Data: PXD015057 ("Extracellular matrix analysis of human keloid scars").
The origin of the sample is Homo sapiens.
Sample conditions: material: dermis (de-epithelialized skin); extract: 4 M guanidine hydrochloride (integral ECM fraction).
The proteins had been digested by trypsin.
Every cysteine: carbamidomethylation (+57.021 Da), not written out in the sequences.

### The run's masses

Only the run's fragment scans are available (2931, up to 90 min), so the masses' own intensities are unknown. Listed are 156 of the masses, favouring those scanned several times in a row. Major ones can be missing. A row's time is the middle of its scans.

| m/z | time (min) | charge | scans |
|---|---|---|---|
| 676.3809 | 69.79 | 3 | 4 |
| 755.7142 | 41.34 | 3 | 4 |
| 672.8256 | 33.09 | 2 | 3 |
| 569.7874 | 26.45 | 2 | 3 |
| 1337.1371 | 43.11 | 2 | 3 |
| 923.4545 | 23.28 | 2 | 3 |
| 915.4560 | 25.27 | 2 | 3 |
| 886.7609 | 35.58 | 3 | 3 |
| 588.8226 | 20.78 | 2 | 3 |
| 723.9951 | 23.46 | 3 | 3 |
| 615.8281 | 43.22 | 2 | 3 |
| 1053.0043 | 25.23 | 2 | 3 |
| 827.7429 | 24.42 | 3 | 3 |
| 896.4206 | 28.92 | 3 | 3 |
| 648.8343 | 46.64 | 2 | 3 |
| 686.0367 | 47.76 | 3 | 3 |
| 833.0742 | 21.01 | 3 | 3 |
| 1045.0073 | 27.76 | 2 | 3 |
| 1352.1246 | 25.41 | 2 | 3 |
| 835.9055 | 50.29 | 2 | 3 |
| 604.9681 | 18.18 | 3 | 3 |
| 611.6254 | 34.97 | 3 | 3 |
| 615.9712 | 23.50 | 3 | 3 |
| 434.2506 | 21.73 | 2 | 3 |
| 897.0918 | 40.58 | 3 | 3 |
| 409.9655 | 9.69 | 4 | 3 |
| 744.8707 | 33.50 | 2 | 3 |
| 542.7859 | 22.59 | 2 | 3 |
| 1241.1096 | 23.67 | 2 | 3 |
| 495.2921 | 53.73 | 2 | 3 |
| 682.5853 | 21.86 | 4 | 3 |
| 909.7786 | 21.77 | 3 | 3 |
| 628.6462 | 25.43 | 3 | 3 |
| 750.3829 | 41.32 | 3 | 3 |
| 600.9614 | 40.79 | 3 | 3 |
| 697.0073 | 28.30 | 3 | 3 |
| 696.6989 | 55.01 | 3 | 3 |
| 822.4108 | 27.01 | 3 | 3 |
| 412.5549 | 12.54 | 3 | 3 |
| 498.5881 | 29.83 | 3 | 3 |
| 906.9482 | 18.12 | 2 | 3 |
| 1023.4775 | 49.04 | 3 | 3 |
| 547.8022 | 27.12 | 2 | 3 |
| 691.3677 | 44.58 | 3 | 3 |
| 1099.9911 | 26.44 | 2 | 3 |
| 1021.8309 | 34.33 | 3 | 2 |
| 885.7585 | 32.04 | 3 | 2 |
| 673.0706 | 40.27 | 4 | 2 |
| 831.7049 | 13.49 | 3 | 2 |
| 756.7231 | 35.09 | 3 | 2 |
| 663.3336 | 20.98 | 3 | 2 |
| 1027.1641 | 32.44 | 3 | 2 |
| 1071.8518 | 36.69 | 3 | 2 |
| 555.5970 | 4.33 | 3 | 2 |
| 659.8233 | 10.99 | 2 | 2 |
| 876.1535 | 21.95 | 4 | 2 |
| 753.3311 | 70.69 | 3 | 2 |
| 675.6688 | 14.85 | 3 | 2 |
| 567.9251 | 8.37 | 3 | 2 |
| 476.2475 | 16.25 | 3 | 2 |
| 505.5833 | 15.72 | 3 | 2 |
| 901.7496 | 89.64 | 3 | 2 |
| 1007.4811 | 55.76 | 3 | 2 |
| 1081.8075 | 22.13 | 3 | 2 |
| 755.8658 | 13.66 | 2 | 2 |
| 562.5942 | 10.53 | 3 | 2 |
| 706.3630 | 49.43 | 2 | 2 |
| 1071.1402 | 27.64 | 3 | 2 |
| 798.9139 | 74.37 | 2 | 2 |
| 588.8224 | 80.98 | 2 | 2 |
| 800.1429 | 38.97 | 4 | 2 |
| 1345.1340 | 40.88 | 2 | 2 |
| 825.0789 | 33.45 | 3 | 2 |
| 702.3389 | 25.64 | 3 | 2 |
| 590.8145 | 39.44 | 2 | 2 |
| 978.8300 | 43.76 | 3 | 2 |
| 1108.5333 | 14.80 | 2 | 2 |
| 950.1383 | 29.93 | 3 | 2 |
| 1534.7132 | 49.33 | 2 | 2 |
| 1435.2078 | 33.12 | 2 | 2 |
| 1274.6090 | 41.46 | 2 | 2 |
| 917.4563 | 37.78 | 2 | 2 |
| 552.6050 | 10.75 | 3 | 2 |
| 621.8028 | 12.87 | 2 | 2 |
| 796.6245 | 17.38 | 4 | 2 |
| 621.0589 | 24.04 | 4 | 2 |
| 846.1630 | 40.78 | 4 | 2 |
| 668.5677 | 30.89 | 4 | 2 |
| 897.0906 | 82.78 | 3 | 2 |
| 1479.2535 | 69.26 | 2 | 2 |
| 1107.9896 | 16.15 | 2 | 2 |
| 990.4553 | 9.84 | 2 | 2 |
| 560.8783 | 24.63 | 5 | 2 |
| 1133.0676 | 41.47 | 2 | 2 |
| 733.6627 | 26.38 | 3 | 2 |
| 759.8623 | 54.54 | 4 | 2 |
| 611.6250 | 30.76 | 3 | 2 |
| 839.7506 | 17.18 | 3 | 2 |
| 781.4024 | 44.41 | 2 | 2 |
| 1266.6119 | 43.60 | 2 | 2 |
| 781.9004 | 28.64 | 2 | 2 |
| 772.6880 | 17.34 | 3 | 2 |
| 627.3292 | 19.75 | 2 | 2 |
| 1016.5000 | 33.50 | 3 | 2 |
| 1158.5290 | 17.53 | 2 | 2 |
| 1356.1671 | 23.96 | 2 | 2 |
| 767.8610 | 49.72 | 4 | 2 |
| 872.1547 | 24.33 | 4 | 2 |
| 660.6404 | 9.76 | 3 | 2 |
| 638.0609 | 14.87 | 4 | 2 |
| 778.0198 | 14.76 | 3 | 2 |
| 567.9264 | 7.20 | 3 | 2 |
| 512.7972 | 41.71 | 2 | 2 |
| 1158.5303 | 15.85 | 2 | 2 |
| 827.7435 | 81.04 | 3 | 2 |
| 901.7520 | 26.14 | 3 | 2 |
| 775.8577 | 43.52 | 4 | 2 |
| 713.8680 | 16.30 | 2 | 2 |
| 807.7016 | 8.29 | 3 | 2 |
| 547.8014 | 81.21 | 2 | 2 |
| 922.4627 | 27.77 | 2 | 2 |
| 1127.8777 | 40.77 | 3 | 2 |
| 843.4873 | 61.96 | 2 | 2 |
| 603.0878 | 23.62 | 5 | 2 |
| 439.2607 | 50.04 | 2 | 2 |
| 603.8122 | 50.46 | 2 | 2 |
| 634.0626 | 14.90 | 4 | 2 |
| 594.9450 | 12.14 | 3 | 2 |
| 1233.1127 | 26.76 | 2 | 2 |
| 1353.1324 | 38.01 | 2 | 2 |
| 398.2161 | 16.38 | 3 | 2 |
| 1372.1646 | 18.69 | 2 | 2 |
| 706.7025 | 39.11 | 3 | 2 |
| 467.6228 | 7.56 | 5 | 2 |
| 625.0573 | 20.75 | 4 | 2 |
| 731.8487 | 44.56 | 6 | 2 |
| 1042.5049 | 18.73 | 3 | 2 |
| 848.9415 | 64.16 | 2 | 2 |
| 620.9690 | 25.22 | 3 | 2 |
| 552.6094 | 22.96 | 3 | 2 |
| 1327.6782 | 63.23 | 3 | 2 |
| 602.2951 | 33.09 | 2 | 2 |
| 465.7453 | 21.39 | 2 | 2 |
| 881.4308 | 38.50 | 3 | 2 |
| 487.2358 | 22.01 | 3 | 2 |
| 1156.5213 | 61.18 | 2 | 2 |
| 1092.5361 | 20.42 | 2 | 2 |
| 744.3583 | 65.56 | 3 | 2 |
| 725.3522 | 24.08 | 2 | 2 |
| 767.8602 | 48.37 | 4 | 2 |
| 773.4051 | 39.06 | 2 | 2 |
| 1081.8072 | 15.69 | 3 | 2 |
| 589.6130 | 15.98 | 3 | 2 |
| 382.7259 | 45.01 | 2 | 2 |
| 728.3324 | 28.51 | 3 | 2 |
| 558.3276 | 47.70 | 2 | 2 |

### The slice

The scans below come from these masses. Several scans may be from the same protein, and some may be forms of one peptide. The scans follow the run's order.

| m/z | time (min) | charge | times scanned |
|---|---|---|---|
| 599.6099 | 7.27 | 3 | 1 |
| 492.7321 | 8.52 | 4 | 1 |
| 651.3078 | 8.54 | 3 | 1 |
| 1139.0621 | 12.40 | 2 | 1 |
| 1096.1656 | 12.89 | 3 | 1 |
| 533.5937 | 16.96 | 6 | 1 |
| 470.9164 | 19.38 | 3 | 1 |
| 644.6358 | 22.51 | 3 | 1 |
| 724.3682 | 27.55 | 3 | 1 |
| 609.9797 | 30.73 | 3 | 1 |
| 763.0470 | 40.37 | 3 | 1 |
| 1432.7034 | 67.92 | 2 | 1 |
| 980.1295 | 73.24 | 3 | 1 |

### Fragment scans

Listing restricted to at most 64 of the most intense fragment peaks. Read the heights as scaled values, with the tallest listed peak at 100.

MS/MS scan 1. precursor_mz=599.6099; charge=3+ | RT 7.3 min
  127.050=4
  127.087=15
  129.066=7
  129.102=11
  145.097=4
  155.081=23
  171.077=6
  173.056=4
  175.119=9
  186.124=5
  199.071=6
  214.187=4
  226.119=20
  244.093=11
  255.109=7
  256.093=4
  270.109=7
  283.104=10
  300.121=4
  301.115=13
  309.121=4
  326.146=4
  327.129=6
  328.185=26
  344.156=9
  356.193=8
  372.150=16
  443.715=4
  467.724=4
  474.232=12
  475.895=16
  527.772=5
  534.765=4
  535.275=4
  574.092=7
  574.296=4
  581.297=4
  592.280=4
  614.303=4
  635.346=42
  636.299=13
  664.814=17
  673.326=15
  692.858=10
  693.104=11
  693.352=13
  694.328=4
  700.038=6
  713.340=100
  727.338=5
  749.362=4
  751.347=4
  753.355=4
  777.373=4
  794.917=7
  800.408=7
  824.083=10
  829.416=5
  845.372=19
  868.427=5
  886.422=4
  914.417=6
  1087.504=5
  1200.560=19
Peptide: GDAGAPGAP(ox)GGKGDAGAP(ox)GER 75%
Marked peaks:
175.119  y1
474.232  y4
673.326  y7
845.372  y9
1087.504  y12
1200.560  y13
636.299  y14++
664.814  y15++
713.340  y16++
777.373  y18++
173.056  b2
244.093  b3
301.115  b4
372.150  b5
344.156  y3-NH3
283.104  b4-H2O
467.724  b12-H2O++
127.087  internal-PG-CO
129.066  internal-AG
155.081  internal-PG
171.077  internal-P(ox)G
186.124  internal-GK
226.119  internal-GAP
300.121  internal-P(ox)GE
356.193  internal-P(ox)GGK

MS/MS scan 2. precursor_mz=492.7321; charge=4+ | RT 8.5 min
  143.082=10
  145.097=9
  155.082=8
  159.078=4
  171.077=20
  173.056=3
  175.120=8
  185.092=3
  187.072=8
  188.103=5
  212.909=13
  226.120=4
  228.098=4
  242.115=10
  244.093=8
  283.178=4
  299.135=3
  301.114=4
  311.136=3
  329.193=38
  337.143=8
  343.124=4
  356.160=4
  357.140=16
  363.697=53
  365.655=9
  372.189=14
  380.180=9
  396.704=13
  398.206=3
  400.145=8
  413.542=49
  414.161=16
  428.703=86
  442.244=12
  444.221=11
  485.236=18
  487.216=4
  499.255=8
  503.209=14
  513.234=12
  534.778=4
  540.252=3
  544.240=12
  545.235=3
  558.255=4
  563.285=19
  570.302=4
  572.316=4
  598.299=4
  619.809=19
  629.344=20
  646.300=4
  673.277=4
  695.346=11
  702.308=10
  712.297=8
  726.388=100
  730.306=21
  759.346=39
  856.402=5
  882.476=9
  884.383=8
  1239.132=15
Peptide: unknown

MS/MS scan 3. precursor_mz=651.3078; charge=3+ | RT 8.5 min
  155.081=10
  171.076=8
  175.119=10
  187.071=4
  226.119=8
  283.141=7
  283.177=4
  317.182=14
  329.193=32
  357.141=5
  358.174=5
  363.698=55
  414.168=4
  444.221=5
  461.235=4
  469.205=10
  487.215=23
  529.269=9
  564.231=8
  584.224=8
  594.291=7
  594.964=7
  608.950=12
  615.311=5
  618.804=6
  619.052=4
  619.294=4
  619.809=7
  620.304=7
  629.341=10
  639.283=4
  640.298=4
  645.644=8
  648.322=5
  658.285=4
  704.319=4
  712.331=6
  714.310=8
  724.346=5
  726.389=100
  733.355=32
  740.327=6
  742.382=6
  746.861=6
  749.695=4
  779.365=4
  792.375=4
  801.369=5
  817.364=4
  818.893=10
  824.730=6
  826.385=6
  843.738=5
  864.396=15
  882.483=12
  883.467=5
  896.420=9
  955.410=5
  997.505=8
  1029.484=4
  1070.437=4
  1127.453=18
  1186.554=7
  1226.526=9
Peptide: GDKGEP(ox)GGP(ox)GADGVPGKDGPR 75%
Marked peaks:
175.119  y1
329.193  y3
444.221  y4
629.341  y6
726.389  y7
363.698  y7++
882.483  y9
997.505  y10
619.809  y13++
648.322  y14++
733.355  y16++
826.385  y18++
358.174  b4
487.215  b5
714.310  b8
955.410  b11
1070.437  b12
1127.453  b13
564.231  b13++
1226.526  b14
724.346  y16-H2O++
283.141  b3-H2O
171.076  b4-NH3++
469.205  b5-H2O
155.081  internal-PG
187.071  internal-GE
283.177  internal-PGK
357.141  internal-GEP(ox)G

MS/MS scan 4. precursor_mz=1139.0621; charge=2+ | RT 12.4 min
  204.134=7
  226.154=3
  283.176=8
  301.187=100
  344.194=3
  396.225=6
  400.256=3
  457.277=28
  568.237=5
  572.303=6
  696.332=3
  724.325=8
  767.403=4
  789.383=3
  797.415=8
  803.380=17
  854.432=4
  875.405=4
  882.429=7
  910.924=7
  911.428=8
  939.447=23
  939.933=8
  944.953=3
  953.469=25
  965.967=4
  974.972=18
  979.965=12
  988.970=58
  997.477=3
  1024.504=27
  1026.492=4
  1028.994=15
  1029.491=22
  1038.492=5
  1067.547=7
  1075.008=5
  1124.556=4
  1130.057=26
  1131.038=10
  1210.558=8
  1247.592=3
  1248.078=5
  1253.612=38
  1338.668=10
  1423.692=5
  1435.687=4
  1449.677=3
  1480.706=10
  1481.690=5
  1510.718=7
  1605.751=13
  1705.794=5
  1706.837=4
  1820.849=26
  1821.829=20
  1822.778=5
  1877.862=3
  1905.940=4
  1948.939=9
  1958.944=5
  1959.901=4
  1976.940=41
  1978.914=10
Peptide: GGLGSP(ox)GPKGDKGEP(ox)GGPGADGVPGK 70%
Marked peaks:
204.134  y2
301.187  y3
400.256  y4
457.277  y5
572.303  y6
797.415  y9
854.432  y10
1024.504  y12
1210.558  y14
1338.668  y15
1510.718  y17
1905.940  y21
953.469  y21++
767.403  b9
939.447  b11
1067.547  b12
1253.612  b14
1423.692  b16
1480.706  b17
789.383  b18++
1820.849  b21
910.924  b21++
1877.862  b22
1976.940  b23
988.970  b23++
283.176  y3-H2O
1435.687  y16-H2O
944.953  y21-NH3++
1959.901  b23-NH3
979.965  b23-H2O++
1028.994  b24-NH3++
1948.939  a23
1130.057  prec-H2O++
226.154  internal-PK
396.225  internal-P(ox)GPK
911.428  b21++ iso1
1029.491  b24-NH3++ iso1

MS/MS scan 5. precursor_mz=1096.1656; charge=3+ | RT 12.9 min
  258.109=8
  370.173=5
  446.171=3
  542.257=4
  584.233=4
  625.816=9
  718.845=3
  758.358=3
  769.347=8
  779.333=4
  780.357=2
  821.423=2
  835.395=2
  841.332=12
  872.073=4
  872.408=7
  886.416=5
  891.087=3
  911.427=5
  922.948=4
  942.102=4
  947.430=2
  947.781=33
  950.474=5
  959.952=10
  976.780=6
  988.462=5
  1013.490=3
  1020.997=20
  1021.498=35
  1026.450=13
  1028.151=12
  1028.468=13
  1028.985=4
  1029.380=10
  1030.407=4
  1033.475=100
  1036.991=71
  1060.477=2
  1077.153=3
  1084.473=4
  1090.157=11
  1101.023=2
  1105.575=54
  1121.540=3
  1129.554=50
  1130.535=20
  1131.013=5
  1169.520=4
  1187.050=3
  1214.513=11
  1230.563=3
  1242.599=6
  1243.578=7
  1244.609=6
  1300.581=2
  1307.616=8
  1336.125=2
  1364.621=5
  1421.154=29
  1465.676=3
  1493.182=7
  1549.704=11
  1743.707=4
Peptide: GMP(ox)GSP(ox)GGPGSDGKPGPP(ox)GSQGESGRP(ox)GPP(ox)GPSGPR 30%
Marked peaks:
950.474  y10
625.816  y13++
718.845  y15++
911.427  y19++
959.952  y20++
988.462  y21++
1036.991  y22++
1101.023  y23++
1129.554  y24++
1187.050  y25++
1230.563  y26++
1307.616  y28++
1336.125  y29++
1364.621  y30++
1421.154  y31++
1493.182  y33++
1549.704  y34++
1033.475  y34+++
1077.153  y35+++
446.171  b5
1029.380  b12
1214.513  b14
1028.468  y22-NH3++
1090.157  prec-H2O+++
258.109  internal-P(ox)GS
542.257  internal-PGSDGK

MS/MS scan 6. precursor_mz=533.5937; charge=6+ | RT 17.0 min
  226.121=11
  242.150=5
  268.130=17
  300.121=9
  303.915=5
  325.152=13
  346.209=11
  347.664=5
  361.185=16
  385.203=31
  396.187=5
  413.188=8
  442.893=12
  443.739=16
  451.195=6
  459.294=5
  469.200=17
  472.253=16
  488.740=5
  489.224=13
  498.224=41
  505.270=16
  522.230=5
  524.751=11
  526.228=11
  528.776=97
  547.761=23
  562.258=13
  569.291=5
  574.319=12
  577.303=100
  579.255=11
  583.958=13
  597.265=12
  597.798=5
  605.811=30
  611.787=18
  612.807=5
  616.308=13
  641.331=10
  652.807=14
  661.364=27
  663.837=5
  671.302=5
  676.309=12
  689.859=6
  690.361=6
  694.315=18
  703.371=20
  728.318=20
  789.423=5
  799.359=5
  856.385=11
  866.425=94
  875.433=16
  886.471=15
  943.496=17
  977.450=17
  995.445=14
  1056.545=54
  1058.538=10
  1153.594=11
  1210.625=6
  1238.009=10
Peptide: not identified

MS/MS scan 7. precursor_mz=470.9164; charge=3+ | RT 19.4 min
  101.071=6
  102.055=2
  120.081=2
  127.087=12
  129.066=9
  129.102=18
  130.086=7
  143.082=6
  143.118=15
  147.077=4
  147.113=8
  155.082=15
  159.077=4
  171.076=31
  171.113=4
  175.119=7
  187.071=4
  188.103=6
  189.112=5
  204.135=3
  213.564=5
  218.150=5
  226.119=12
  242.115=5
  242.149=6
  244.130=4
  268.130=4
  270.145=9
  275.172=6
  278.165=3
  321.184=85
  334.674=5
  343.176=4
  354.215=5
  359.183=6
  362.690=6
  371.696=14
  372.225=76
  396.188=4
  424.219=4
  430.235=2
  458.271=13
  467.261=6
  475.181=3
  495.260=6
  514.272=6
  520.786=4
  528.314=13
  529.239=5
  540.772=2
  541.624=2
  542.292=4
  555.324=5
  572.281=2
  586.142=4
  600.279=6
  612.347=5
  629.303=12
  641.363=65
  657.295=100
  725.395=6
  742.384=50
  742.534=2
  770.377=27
Peptide: GERGEAGIP(ox)GVPGAK 90%
Marked peaks:
147.113  y1
218.150  y2
275.172  y3
372.225  y4
528.314  y6
641.363  y7
321.184  y7++
187.071  b2
343.176  b3
529.239  b5
600.279  b6
657.295  b7
770.377  b8
129.102  y1-H2O
130.086  y1-NH3
354.215  y4-H2O
159.077  a2
572.281  a6
629.303  a7
742.384  a8
101.071  internal-AG-CO
127.087  internal-PG-CO
129.066  internal-AG
143.082  internal-P(ox)G-CO
143.118  internal-GI-CO
155.082  internal-PG
171.076  internal-P(ox)G
171.113  internal-GI
226.119  internal-PGA
242.149  internal-AGI
270.145  internal-P(ox)GV
424.219  internal-P(ox)GVPG
495.260  internal-P(ox)GVPGA
102.055  immonium E

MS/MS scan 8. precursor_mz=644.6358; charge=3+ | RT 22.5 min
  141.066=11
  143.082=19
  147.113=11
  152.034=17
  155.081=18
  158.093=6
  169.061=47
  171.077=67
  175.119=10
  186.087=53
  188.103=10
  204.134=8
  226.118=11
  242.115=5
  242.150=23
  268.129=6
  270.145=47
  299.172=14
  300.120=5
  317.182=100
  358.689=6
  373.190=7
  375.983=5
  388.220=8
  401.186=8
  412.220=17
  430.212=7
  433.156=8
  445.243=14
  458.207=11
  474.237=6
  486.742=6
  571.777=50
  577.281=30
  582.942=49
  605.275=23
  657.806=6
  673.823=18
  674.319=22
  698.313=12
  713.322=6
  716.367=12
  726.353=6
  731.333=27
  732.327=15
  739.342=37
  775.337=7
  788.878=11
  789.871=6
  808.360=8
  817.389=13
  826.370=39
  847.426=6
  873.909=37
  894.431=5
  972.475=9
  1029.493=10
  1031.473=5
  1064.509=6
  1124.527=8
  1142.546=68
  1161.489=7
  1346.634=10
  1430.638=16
Peptide: GQP(ox)GVMGFP(ox)GP(ox)KGNDGAP(ox)GK 75%
Marked peaks:
147.113  y1
204.134  y2
317.182  y3
388.220  y4
445.243  y5
731.333  y8
972.475  y10
486.742  y10++
1029.493  y11
1142.546  y12
571.777  y12++
1346.634  y14
673.823  y14++
739.342  y15++
788.878  y16++
817.389  y17++
873.909  y18++
582.942  y18+++
186.087  b2
808.360  b17++
299.172  y3-H2O
713.322  y8-H2O
1124.527  y12-H2O
169.061  b2-NH3
158.093  a2
143.082  internal-P(ox)G-CO
171.077  internal-P(ox)G
242.115  internal-QP(ox)
242.150  internal-P(ox)K
270.145  internal-P(ox)GV
401.186  internal-P(ox)GVM
412.220  internal-P(ox)GP(ox)K
458.207  internal-P(ox)GVMG
605.275  internal-P(ox)GVMGF
674.319  y14++ iso1

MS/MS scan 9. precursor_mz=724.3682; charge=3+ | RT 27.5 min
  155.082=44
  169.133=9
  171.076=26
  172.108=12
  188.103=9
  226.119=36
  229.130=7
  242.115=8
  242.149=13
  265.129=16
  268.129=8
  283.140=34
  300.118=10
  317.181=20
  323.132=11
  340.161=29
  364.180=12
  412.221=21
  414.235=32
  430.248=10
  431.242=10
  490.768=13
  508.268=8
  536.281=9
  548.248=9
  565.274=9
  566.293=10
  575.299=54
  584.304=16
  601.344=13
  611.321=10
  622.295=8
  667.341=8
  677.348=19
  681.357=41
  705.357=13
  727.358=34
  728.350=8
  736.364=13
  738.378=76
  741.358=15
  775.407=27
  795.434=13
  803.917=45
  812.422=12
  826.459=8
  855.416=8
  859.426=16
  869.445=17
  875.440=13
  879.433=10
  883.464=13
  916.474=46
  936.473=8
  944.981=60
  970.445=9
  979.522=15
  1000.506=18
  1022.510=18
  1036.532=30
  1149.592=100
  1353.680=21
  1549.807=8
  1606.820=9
Peptide: GPQGPQGPVGFP(ox)GP(ox)KGPP(ox)GPP(ox)GK 75%
Marked peaks:
317.181  y3
414.235  y4
584.304  y6
681.357  y7
738.378  y8
979.522  y10
1149.592  y12
575.299  y12++
1353.680  y14
677.348  y14++
1549.807  y16
775.407  y16++
1606.820  y17
803.917  y17++
916.474  y19++
944.981  y20++
705.357  y22+++
155.082  b2
283.140  b3
340.161  b4
565.274  b6
622.295  b7
875.440  b10
1022.510  b11
879.433  b19++
859.426  y18-NH3++
936.473  y20-NH3++
1000.506  y21-NH3++
265.129  b3-H2O
323.132  b4-NH3
548.248  b6-NH3
171.076  internal-P(ox)G
226.119  internal-PQ
242.149  internal-P(ox)K
268.129  internal-GPP(ox)
412.221  internal-P(ox)GP(ox)K
536.281  internal-PQGPVG
566.293  internal-P(ox)GP(ox)KGP

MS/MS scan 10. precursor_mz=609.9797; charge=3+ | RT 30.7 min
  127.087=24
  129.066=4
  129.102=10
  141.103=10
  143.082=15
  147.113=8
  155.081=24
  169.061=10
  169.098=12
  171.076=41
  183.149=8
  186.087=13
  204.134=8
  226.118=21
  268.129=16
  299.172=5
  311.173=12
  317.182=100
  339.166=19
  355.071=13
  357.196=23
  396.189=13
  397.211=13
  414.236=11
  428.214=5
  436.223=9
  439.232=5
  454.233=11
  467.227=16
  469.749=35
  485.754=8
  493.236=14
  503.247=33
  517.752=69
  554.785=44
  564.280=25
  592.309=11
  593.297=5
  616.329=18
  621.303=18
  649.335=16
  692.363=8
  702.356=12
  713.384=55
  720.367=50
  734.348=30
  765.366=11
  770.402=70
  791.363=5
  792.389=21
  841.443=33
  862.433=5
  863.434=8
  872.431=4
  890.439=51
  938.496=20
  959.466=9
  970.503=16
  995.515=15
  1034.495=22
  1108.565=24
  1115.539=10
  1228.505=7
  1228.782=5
Peptide: VGPP(ox)GPAGAP(ox)GPAGPLGEP(ox)GK 60%
Marked peaks:
147.113  y1
204.134  y2
317.182  y3
503.247  y5
616.329  y6
713.384  y7
357.196  y7++
770.402  y8
841.443  y9
938.496  y10
469.749  y10++
995.515  y11
1108.565  y12
554.785  y12++
592.309  b7
649.335  b8
720.367  b9
890.439  b11
1115.539  b14
299.172  y3-H2O
428.214  y4-H2O
702.356  b9-H2O
872.431  b11-H2O
129.102  a2
127.087  internal-GP-CO
129.066  internal-AG
141.103  internal-PA-CO
143.082  internal-P(ox)G-CO
155.081  internal-GP
169.098  internal-PA
171.076  internal-P(ox)G
226.118  internal-GPA
268.129  internal-GPP(ox)
339.166  internal-P(ox)GPA
396.189  internal-P(ox)GPAG
397.211  internal-PLGE
436.223  internal-PP(ox)GPA
467.227  internal-P(ox)GPAGA

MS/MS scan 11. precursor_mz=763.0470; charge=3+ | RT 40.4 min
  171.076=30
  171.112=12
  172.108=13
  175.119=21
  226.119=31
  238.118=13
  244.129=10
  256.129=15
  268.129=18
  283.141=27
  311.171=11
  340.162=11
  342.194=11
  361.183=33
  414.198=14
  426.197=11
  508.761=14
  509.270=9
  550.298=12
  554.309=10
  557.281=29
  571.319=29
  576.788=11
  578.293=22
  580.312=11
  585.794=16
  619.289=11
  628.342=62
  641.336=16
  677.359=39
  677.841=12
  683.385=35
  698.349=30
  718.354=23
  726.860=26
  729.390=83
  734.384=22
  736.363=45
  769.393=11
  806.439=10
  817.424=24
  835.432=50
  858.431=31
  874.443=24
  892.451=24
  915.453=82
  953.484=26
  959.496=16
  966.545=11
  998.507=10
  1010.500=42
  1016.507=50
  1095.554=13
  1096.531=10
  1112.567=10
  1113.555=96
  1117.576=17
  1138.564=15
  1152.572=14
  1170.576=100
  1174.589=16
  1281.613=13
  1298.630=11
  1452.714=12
Peptide: TGPP(ox)GPGGVVGPQGPTGETGPIGER 65%; or TGPPGP(ox)GGVVGPQGPTGETGPIGER 5%
Marked peaks for the leading candidate:
175.119  y1
361.183  y3
571.319  y5
628.342  y6
729.390  y7
858.431  y8
915.453  y9
1016.507  y10
508.761  y10++
1113.555  y11
557.281  y11++
1170.576  y12
585.794  y12++
1298.630  y13
698.349  y14++
1452.714  y15
726.860  y15++
256.129  b3
426.197  b5
736.363  b9
835.432  b10
892.451  b11
1117.576  b13
1174.589  b14
1095.554  y11-H2O
1096.531  y11-NH3
1152.572  y12-H2O
576.788  y12-H2O++
1281.613  y13-NH3
238.118  b3-H2O
619.289  b8-H2O
718.354  b9-H2O
817.424  b10-H2O
874.443  b11-H2O
171.076  internal-P(ox)G
171.112  internal-IG
226.119  internal-PQ
268.129  internal-GPP(ox)
283.141  internal-GPQ
311.171  internal-PGGV
340.162  internal-GPQG

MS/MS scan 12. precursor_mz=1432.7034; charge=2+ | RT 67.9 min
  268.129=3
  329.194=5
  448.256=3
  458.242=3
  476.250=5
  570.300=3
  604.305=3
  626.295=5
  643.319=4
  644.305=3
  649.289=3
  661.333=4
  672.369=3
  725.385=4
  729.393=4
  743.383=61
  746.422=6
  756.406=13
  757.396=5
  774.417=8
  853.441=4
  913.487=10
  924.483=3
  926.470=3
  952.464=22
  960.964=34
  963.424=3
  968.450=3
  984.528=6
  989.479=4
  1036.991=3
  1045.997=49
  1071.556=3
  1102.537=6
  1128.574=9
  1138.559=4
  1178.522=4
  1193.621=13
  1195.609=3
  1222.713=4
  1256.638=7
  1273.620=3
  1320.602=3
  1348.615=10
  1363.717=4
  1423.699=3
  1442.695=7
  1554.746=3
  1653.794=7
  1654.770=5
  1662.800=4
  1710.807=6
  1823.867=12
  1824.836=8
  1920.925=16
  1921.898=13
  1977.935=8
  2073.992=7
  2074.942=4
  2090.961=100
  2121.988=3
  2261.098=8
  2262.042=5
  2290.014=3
Peptide: GFTGLQGLP(ox)GPP(ox)GPNGEQGSAGIP(ox)GPFGPR 70%
Marked peaks:
329.194  y3
743.383  y7
913.487  y9
984.528  y10
1071.556  y11
1128.574  y12
1256.638  y13
1442.695  y15
1653.794  y17
1710.807  y18
1823.867  y19
1920.925  y20
960.964  y20++
1977.935  y21
989.479  y21++
2090.961  y22
1045.997  y22++
1102.537  y23++
2261.098  y24
476.250  b5
604.305  b6
661.333  b7
774.417  b8
2121.988  b23
952.464  y20-NH3++
2073.992  y22-NH3
1036.991  y22-H2O++
458.242  b5-H2O
643.319  b7-H2O
644.305  b7-NH3
756.406  b8-H2O
757.396  b8-NH3
926.470  b10-H2O
448.256  a5
746.422  a8
1423.699  prec-H2O++
268.129  internal-P(ox)GP

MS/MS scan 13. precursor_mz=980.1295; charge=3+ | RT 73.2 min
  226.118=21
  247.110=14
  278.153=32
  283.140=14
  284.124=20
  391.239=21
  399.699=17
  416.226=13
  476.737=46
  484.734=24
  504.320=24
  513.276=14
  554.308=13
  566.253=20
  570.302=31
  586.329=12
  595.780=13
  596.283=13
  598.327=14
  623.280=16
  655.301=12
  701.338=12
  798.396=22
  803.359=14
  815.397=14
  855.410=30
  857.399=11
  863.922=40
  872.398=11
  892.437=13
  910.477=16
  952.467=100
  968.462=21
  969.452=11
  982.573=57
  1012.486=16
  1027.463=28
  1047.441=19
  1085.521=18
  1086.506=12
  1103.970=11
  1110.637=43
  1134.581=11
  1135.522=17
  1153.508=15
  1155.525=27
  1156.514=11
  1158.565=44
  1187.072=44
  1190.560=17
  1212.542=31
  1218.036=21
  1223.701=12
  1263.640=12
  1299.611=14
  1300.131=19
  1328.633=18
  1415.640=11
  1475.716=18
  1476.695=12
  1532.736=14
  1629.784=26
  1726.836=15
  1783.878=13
Peptide: GPEGPQGPP(ox)GHQGPPGPDECEILDIIMK 70%
Marked peaks:
278.153  y2
391.239  y3
504.320  y4
1134.581  y9
1263.640  y10
1475.716  y12
1532.736  y13
1629.784  y14
815.397  y14++
1726.836  y15
863.922  y15++
1783.878  y16
892.437  y16++
1158.565  y21++
1187.072  y22++
1299.611  y24++
284.124  b3
566.253  b6
623.280  b7
1027.463  b11
1155.525  b12
1212.542  b13
655.301  b14++
1047.441  b21++
1103.970  b22++
1218.036  b24++
855.410  y15-NH3++
872.398  b10-H2O
226.118  internal-PQ
283.140  internal-GPQ

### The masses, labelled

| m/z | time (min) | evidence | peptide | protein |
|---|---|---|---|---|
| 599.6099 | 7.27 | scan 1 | GDAGAPGAP(ox)GGKGDAGAP(ox)GER (uncertain) | COL3A1, if the peptide is right |
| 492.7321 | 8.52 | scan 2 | unknown | - |
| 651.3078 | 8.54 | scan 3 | GDKGEP(ox)GGP(ox)GADGVPGKDGPR (uncertain) | COL3A1, if the peptide is right |
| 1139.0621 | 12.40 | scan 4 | GGLGSP(ox)GPKGDKGEP(ox)GGPGADGVPGK (uncertain) | COL3A1, if the peptide is right |
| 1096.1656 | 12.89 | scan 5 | GMP(ox)GSP(ox)GGPGSDGKPGPP(ox)GSQGESGRP(ox)GPP(ox)GPSGPR (only a guess) | COL3A1, if the peptide is right |
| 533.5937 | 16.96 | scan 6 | unknown | - |
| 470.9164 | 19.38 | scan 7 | GERGEAGIP(ox)GVPGAK | COL3A1 |
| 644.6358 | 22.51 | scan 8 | GQP(ox)GVMGFP(ox)GP(ox)KGNDGAP(ox)GK (uncertain) | COL3A1, if the peptide is right |
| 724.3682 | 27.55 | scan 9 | GPQGPQGPVGFP(ox)GP(ox)KGPP(ox)GPP(ox)GK (uncertain) | COL11A1, if the peptide is right |
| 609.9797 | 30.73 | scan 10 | VGPP(ox)GPAGAP(ox)GPAGPLGEP(ox)GK (uncertain) | COL5A2, if the peptide is right |
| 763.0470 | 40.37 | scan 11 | TGPP(ox)GPGGVVGPQGPTGETGPIGER (uncertain) | COL11A1, if the peptide is right |
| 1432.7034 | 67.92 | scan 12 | GFTGLQGLP(ox)GPP(ox)GPNGEQGSAGIP(ox)GPFGPR (uncertain) | COL5A2, if the peptide is right |
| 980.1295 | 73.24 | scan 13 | GPEGPQGPP(ox)GHQGPPGPDECEILDIIMK (uncertain) | COL6A1, if the peptide is right |